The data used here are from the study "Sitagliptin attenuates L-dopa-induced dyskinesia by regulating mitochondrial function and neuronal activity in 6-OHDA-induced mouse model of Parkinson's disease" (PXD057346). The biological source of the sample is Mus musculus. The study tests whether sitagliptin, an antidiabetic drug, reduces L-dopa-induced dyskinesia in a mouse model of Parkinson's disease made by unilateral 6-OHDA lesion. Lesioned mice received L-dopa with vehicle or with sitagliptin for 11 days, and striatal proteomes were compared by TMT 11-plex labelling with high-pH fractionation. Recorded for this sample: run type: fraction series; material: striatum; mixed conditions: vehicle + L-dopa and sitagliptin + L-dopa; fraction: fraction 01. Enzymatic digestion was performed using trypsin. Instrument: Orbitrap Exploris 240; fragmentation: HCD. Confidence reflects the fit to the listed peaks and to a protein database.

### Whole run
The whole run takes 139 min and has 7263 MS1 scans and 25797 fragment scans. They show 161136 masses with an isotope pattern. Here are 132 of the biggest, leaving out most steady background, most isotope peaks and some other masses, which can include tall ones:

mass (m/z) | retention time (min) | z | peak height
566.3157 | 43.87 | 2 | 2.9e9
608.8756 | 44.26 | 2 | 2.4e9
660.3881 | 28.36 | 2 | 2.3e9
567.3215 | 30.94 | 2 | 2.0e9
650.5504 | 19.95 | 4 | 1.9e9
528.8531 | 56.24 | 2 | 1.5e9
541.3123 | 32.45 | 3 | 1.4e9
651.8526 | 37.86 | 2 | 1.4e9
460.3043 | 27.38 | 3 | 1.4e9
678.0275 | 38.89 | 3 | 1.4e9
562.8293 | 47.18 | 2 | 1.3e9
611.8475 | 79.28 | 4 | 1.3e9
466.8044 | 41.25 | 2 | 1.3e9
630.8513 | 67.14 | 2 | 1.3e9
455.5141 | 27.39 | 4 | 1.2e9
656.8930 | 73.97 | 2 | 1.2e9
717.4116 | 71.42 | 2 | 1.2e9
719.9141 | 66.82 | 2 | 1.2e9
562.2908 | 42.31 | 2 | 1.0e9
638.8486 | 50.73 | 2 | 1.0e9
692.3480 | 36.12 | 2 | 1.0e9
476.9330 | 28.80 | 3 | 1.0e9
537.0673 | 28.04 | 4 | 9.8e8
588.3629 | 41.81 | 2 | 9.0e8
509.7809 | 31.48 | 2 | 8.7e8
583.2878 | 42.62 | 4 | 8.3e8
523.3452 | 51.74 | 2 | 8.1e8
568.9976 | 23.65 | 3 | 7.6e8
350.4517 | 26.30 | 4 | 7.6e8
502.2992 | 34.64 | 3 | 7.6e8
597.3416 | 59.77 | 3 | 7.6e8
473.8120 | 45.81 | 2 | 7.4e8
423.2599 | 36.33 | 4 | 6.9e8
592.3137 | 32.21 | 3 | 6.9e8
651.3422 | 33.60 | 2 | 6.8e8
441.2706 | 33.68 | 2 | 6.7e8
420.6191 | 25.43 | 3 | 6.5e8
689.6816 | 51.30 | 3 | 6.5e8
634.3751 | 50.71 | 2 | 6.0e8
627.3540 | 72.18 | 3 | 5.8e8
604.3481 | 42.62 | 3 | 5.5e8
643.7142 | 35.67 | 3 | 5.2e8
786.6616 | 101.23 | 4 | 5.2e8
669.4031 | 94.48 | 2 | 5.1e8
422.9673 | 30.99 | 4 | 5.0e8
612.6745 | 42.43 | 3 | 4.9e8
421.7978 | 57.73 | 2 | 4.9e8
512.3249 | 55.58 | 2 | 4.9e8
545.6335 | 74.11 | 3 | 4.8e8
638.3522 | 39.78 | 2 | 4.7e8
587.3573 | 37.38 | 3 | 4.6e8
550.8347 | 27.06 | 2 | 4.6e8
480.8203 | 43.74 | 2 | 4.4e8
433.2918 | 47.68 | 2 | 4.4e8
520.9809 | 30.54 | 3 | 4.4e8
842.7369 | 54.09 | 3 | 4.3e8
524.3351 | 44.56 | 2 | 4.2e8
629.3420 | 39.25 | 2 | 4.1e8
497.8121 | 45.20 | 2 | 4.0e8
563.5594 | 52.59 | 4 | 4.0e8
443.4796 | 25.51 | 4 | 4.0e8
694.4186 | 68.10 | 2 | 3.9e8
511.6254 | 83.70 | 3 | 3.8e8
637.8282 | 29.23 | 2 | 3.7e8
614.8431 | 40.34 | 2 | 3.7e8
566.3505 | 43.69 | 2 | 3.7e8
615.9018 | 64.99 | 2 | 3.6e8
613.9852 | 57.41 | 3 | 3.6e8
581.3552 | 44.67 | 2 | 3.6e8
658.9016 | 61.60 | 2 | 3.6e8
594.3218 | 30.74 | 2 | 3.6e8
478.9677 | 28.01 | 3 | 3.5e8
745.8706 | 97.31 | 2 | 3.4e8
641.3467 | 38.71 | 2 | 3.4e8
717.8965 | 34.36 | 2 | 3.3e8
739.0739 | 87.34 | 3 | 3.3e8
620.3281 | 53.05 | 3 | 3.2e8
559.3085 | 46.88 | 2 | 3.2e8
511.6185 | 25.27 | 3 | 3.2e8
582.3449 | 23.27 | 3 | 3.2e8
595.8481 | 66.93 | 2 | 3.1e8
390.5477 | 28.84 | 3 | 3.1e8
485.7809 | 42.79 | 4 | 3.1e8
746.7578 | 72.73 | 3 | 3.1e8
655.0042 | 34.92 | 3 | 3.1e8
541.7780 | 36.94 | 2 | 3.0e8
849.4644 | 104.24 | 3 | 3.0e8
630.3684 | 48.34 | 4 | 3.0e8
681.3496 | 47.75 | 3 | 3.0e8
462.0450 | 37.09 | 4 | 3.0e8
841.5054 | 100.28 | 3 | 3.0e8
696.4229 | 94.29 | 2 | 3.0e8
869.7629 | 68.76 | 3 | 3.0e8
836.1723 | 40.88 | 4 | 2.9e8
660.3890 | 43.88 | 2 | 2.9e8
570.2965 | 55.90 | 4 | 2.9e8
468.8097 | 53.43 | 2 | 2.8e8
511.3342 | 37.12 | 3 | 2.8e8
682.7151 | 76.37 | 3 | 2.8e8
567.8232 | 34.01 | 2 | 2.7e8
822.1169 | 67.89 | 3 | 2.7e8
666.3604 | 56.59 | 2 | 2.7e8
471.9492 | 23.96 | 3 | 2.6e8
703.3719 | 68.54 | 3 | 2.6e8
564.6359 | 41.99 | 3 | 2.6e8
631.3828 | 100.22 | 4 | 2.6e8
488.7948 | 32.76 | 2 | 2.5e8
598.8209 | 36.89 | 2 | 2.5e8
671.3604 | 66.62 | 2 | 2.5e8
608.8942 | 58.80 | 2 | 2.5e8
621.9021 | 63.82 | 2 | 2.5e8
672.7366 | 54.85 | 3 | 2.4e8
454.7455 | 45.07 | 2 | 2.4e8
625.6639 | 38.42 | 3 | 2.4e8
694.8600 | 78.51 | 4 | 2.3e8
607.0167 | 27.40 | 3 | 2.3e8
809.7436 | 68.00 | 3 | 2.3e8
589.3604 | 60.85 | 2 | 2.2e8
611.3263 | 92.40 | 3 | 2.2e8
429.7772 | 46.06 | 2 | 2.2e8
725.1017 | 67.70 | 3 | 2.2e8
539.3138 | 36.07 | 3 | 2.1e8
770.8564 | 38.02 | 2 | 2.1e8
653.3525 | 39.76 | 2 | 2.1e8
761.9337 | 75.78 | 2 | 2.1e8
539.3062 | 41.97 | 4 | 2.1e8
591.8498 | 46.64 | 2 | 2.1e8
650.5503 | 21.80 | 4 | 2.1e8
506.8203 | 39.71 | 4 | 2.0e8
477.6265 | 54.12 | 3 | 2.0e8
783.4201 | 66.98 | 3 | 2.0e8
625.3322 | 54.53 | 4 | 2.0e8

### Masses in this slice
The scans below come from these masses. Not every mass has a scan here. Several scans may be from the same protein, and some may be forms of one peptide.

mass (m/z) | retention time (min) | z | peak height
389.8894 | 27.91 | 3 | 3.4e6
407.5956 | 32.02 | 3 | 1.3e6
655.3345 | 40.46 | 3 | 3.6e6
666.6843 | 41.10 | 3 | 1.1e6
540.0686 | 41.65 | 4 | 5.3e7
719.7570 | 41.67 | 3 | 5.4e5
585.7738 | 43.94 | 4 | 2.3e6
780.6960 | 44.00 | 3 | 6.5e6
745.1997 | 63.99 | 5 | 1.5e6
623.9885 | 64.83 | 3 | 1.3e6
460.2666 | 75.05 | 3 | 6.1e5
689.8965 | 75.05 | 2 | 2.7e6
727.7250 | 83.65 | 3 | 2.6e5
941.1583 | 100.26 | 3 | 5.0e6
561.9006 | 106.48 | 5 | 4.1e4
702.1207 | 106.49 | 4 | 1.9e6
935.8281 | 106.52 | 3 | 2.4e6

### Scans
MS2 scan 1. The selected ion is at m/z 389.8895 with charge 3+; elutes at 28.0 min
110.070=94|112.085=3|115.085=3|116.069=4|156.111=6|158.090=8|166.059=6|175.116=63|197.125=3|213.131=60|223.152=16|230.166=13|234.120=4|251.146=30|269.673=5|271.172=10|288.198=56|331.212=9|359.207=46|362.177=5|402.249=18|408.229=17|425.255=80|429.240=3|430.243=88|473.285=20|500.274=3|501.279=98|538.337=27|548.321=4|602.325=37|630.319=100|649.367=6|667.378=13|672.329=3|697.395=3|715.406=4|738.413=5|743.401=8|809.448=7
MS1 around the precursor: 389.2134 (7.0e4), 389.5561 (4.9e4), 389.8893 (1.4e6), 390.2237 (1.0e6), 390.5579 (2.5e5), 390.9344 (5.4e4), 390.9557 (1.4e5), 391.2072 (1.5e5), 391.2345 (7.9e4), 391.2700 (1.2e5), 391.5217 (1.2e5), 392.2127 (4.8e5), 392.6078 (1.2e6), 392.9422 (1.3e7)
Putative IDs: {"[TMT6plex]-EAAEIHLR": "99%"}
Source protein: WD repeat domain 17 (Wdr17, E9Q271)
Peak labels: 175.116 y1, 288.198 y2, 425.255 y3, 213.131 y3^2, 538.337 y4, 269.673 y4^2, 667.378 y5, 738.413 y6, 809.448 y7, 359.207 b1, 430.243 b2, 501.279 b3, 630.319 b4, 743.401 b5, 158.090 y1-17, 271.172 y2-17, 408.229 y3-17, 649.367 y5-18, 331.212 a1, 402.249 a2, 473.285 a3, 602.325 a4, 715.406 a5, 223.152 int. IH-28, 251.146 int. IH, 110.070 Imm-H, 112.085 Imm-R-17, 230.166 whole tag

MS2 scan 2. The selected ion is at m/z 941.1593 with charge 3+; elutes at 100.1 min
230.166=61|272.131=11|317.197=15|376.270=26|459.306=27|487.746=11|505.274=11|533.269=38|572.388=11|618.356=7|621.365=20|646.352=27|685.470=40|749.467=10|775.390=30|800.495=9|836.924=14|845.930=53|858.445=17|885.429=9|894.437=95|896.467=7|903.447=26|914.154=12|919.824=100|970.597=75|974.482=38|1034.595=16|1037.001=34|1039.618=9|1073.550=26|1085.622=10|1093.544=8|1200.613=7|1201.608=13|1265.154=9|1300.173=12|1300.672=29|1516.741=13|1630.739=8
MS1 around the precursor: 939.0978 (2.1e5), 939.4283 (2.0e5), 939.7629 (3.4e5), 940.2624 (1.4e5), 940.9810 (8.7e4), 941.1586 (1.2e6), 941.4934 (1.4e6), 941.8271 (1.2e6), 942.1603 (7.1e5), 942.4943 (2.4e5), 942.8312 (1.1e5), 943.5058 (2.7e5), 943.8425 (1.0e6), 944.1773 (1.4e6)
Putative IDs: {"[TMT6plex]-SSEIEQAVQSLDRN[Deamidated]GIDLLM[Oxidation]K[TMT6plex]": "99%"}
Source protein: Actin-related protein 2/3 complex subunit 5-like protein (Arpc5l, Q9D898)
Peak labels: 376.270 y1, 749.467 y4, 1034.595 y7, 317.197 b1, 533.269 b3, 646.352 b4, 775.390 b5, 903.447 b6, 974.482 b7, 1073.550 b8, 1201.608 b9, 1516.741 b12, 836.924 b13^2, 894.437 b14^2, 1037.001 b17^2, 1093.544 b18^2, 459.306 y2-64, 572.388 y3-64, 685.470 y4-64, 800.495 y5-64, 970.597 y7-64, 1085.622 y8-64, 1200.613 y19-18^2, 885.429 b6-18, 505.274 a3, 618.356 a4, 919.824 prec-64^3, 272.131 int. DR, 230.166 whole tag

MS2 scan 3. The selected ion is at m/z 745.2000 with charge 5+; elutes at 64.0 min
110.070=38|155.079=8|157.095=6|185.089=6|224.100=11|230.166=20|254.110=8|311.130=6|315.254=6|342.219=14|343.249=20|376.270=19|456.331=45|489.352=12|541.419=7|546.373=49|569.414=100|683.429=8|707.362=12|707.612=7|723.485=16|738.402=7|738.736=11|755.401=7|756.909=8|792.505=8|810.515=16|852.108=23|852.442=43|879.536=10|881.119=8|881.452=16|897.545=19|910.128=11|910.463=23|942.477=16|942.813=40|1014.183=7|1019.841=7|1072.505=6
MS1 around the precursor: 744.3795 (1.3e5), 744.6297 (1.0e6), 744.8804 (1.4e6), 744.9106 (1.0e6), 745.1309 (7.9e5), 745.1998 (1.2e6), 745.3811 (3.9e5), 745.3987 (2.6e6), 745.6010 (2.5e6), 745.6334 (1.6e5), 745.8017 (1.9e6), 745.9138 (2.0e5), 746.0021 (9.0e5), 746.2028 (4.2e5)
Putative IDs: {"[TMT6plex]-LLLPGSSPSSPEDEVK[TMT6plex]DREGEVTASHGLK[TMT6plex]": "99%"}
Source protein: Protein furry homolog (Fry, E9Q8I9)
Peak labels: 376.270 y1, 489.352 y2, 546.373 y3, 683.429 y4, 342.219 y4^2, 756.909 y12^2, 738.402 y16^3, 852.108 y19^3, 881.119 y20^3, 910.128 y21^3, 942.477 y22^3, 343.249 b1, 456.331 b2, 569.414 b3, 723.485 b5, 810.515 b6, 897.545 b7, 792.505 b6-18, 879.536 b7-18, 315.254 a1, 541.419 a3, 155.079 int. PG, 157.095 int. SP-28, 185.089 int. SP, 110.070 Imm-H, 230.166 whole tag, 738.736 y16^3 M+1, 852.442 y19^3 M+1, 881.452 y20^3 M+1, 910.463 y21^3 M+1, 942.813 y22^3 M+1

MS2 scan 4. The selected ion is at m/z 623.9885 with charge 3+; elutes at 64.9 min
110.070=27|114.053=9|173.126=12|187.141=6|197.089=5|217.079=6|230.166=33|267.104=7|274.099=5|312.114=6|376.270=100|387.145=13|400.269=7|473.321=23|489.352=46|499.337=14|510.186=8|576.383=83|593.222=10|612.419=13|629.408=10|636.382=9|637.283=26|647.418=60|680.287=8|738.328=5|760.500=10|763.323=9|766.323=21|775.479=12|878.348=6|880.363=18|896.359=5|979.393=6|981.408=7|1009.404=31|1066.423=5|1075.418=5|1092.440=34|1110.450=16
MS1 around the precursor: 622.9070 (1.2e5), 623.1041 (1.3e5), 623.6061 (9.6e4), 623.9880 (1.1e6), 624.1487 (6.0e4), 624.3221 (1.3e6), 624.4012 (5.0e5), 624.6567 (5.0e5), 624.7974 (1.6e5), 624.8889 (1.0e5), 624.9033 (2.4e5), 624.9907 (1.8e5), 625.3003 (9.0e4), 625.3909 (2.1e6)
Putative IDs: {"[Acetyl]-ATDGLHENETLASLK[TMT6plex]": "99%"}
Source protein: Guanine nucleotide-binding protein subunit beta-5 (Gnb5, P62881)
Peak labels: 376.270 y1, 489.352 y2, 576.383 y3, 647.418 y4, 760.500 y5, 114.053 b1, 387.145 b4, 637.283 b6, 766.323 b7, 880.363 b8, 1009.404 b9, 1110.450 b10, 629.408 y4-18, 197.089 b2-18, 312.114 b3-18, 1092.440 b10-18, 738.328 a7, 981.408 a9, 217.079 int. TD, 267.104 int. HE, 274.099 int. TDG, 510.186 int. HENE, 110.070 Imm-H, 230.166 whole tag
Probably co-isolated: [TMT6plex]-GLVIYPK[TMT6plex] [z=2] - 400.269 b2, 473.321 y2, 499.337 b3, 612.419 b4, 636.382 y3, 775.479 b5

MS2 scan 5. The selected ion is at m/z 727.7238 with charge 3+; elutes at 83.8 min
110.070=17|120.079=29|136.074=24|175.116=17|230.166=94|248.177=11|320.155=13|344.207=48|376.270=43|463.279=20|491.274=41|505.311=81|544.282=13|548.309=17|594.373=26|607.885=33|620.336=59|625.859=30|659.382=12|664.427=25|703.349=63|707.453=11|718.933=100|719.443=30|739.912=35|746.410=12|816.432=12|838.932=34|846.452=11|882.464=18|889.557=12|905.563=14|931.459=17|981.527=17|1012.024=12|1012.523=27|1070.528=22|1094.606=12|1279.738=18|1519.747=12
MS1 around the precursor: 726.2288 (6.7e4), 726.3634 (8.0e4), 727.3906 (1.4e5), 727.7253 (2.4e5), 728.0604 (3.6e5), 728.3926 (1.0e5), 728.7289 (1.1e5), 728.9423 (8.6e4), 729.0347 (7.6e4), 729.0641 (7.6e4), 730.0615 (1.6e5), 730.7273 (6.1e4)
Putative IDs: {"[TMT6plex]-NFPDLDRIVYVN[Deamidated]EK[TMT6plex]": "99%"}
Source protein: Carboxypeptidase E (Cpe, Q00493)
Peak labels: 376.270 y1, 505.311 y2, 620.336 y3, 882.464 y5, 981.527 y6, 1094.606 y7, 625.859 y8^2, 739.912 y10^2, 344.207 b1, 491.274 b2, 703.349 b4, 816.432 b5, 931.459 b6, 544.282 b7^2, 838.932 b12^2, 1070.528 b7-17, 463.279 a2, 120.079 Imm-F, 136.074 Imm-Y, 230.166 whole tag

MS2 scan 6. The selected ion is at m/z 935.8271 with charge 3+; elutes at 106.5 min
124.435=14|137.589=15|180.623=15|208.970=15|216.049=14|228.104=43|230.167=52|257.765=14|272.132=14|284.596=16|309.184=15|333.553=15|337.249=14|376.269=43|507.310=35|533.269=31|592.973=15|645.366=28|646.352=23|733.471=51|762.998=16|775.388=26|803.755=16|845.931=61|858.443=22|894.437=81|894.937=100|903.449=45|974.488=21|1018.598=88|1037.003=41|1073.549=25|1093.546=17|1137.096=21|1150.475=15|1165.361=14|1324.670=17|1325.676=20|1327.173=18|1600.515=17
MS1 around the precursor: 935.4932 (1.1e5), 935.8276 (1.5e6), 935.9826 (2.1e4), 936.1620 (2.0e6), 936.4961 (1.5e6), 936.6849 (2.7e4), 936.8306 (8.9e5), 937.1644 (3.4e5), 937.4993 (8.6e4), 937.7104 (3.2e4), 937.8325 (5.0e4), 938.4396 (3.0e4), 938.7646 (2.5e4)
Against scan 2, this peptide measures about 16.00 Da lighter. Recurring here: that scan's b5, b6, b7, b8, b14^2, b17^2, b18^2 and y1. Moved by the same mass: that scan's y4 to 733.471, y7 to 1018.598.
Putative IDs: {"[TMT6plex]-SSEIEQAVQSLDRN[Deamidated]GIDLLMK[TMT6plex]": "99%"}
Source protein: Actin-related protein 2/3 complex subunit 5-like protein (Arpc5l, Q9D898)
Peak labels: 376.269 y1, 507.310 y2, 733.471 y4, 1018.598 y7, 645.366 y9^2, 1137.096 y18^2, 533.269 b3, 646.352 b4, 775.388 b5, 903.449 b6, 974.488 b7, 1073.549 b8, 894.437 b14^2, 1037.003 b17^2, 1093.546 b18^2, 858.443 y13-17^2, 272.132 int. DR, 230.167 whole tag, 894.937 b14^2 M+1

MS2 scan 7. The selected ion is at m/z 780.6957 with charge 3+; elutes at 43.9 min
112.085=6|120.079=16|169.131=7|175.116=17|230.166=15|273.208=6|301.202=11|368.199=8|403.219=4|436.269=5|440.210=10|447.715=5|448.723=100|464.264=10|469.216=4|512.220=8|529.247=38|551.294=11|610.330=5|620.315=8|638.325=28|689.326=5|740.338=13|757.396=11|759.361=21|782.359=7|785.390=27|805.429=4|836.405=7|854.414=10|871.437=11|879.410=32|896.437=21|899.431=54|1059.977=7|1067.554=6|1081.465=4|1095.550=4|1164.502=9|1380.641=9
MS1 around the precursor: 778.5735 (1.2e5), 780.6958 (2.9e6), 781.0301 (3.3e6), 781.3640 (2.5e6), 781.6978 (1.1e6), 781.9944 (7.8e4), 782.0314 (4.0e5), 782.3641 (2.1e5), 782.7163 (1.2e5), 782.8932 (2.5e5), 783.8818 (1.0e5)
Putative IDs: {"[TMT6plex]-AYSSFNPVM[Oxidation]SDPNRPPC[Carbamidomethyl]R": "99%"}
Source protein: Carboxypeptidase E (Cpe, Q00493)
Peak labels: 175.116 y1, 529.247 y4, 896.437 y7, 448.723 y7^2, 301.202 b1, 464.264 b2, 551.294 b3, 638.325 b4, 785.390 b5, 899.431 b6, 1095.550 b8, 512.220 y4-17, 782.359 y6-17, 879.410 y7-17, 440.210 y7-17^2, 1081.465 y9-17, 620.315 b4-18, 1380.641 b11-64, 273.208 a1, 436.269 a2, 610.330 a4, 757.396 a5, 871.437 a6, 1067.554 a8, 759.361 prec-64^3, 368.199 int. PNR, 112.085 Imm-R-17, 120.079 Imm-F, 230.166 whole tag

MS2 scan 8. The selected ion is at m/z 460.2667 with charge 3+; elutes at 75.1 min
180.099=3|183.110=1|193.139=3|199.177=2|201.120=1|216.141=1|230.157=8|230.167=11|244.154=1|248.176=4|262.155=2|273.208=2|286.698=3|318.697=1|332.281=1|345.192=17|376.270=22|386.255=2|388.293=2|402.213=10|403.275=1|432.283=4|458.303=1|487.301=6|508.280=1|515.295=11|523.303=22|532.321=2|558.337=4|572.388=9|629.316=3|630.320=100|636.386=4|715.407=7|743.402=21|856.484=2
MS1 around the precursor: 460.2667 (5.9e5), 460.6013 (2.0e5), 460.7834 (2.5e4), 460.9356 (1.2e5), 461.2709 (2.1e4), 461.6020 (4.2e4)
Putative IDs: {"[TMT6plex]-N[Deamidated]GIDLLM[Oxidation]K[TMT6plex]": "99%"}
Source protein: Actin-related protein 2/3 complex subunit 5-like protein (Arpc5l, Q9D898)
Peak labels: 376.270 y1, 523.303 y2, 262.155 y2^2, 636.386 y3, 318.697 y3^2, 345.192 b1, 402.213 b2, 515.295 b3, 630.320 b4, 743.402 b5, 856.484 b6, 230.157 y2-64^2, 572.388 y3-64, 286.698 y3-64^2, 487.301 a3, 715.407 a5, 230.167 whole tag

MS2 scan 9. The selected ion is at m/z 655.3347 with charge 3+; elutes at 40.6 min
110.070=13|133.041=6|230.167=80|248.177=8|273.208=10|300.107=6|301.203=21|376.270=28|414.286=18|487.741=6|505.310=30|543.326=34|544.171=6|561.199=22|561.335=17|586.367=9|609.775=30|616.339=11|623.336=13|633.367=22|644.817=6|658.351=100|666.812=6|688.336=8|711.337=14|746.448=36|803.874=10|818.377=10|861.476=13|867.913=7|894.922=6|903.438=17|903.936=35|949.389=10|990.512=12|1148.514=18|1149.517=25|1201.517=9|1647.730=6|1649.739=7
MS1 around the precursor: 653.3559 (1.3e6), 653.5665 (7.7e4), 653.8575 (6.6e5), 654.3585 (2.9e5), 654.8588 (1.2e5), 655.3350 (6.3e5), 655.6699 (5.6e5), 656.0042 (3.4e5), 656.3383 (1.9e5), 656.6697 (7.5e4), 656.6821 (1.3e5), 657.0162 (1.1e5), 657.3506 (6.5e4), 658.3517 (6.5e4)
Putative IDs: none found

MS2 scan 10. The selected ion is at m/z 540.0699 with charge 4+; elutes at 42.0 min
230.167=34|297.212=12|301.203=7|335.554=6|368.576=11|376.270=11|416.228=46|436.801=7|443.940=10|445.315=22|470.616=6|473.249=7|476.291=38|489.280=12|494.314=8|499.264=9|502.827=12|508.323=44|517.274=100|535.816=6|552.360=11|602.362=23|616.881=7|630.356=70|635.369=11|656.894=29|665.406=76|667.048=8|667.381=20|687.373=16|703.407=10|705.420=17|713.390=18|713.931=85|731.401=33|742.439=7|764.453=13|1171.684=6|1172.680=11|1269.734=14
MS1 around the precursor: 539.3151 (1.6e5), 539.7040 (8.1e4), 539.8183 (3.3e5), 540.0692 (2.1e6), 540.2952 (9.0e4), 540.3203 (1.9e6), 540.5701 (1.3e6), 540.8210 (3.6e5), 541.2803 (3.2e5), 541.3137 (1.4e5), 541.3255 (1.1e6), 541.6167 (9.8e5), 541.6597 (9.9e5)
Putative IDs: {"[TMT6plex]-ADTLTPPEVDRK[TMT6plex]K[TMT6plex]": "99%"}
Source protein: Septin-4 (Septin4, P28661)
Peak labels: 376.270 y1, 445.315 y3^2, 297.212 y3^3, 502.827 y4^2, 335.554 y4^3, 552.360 y5^2, 368.576 y5^3, 616.881 y6^2, 665.406 y7^2, 443.940 y7^3, 713.931 y8^2, 476.291 y8^3, 764.453 y9^2, 301.203 b1, 416.228 b2, 517.274 b3, 630.356 b4, 731.401 b5, 436.801 y3-17^2, 494.314 y4-17^2, 656.894 y7-17^2, 705.420 y8-17^2, 499.264 b3-18, 713.390 b5-18, 489.280 a3, 602.362 a4, 703.407 a5, 535.816 prec-17^4, 230.167 whole tag

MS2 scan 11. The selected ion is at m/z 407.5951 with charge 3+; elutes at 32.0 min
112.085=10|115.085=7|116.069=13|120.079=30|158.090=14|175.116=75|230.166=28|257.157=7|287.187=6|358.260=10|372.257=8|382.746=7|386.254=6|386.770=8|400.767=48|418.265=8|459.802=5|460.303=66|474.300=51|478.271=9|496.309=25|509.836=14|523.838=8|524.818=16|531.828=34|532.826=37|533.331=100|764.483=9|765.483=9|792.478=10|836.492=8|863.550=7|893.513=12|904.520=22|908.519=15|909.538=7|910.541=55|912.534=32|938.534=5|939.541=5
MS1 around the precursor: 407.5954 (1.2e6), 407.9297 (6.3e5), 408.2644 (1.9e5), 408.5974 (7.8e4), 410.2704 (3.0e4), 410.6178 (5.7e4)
Putative IDs: {"[TMT6plex]-GVK[TMT6plex]GFVR": "99%"}
Source protein: Carboxypeptidase E (Cpe, Q00493)
Peak labels: 175.116 y1, 478.271 y4, 418.265 y5^2, 287.187 b1, 386.254 b2, 372.257 b3^2, 400.767 b4^2, 474.300 b5^2, 523.838 b6^2, 158.090 y1-17, 257.157 y2-17, 358.260 a2, 112.085 Imm-R-17, 120.079 Imm-F, 230.166 whole tag

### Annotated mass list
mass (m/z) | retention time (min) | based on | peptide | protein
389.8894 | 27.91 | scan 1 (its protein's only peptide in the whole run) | [TMT6plex]-EAAEIHLR | Wdr17 (rests on one peptide)
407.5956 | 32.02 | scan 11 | [TMT6plex]-GVK[TMT6plex]GFVR | Cpe
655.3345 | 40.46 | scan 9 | unassigned | -
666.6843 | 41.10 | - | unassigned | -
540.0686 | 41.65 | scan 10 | [TMT6plex]-ADTLTPPEVDRK[TMT6plex]K[TMT6plex] | Septin4
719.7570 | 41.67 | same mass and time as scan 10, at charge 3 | [TMT6plex]-ADTLTPPEVDRK[TMT6plex]K[TMT6plex] | Septin4
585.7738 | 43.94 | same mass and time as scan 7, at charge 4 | [TMT6plex]-AYSSFNPVM[Oxidation]SDPNRPPC[Carbamidomethyl]R | Cpe
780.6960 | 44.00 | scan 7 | [TMT6plex]-AYSSFNPVM[Oxidation]SDPNRPPC[Carbamidomethyl]R | Cpe
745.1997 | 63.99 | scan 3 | [TMT6plex]-LLLPGSSPSSPEDEVK[TMT6plex]DREGEVTASHGLK[TMT6plex] | Fry
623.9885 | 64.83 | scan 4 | [Acetyl]-ATDGLHENETLASLK[TMT6plex] | Gnb5
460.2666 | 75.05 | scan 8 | [TMT6plex]-N[Deamidated]GIDLLM[Oxidation]K[TMT6plex] | Arpc5l
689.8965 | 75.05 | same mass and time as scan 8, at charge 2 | [TMT6plex]-N[Deamidated]GIDLLM[Oxidation]K[TMT6plex] | Arpc5l
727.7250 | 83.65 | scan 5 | [TMT6plex]-NFPDLDRIVYVN[Deamidated]EK[TMT6plex] | Cpe
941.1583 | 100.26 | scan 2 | [TMT6plex]-SSEIEQAVQSLDRN[Deamidated]GIDLLM[Oxidation]K[TMT6plex] | Arpc5l
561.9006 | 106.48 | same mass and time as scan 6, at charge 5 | [TMT6plex]-SSEIEQAVQSLDRN[Deamidated]GIDLLMK[TMT6plex] | Arpc5l
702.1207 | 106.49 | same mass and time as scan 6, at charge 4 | [TMT6plex]-SSEIEQAVQSLDRN[Deamidated]GIDLLMK[TMT6plex] | Arpc5l
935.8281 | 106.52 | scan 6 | [TMT6plex]-SSEIEQAVQSLDRN[Deamidated]GIDLLMK[TMT6plex] | Arpc5l

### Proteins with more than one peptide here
- Scans 2, 6 and 8: 2 peptides of Actin-related protein 2/3 complex subunit 5-like protein (Arpc5l, Q9D898). These scans cover residues 90-110 of its 153 residues.
- Scans 5, 7 and 11: 3 peptides of Carboxypeptidase E (Cpe, Q00493). These scans cover residues 190-203, 284-301 and 375-381 of its 476 residues.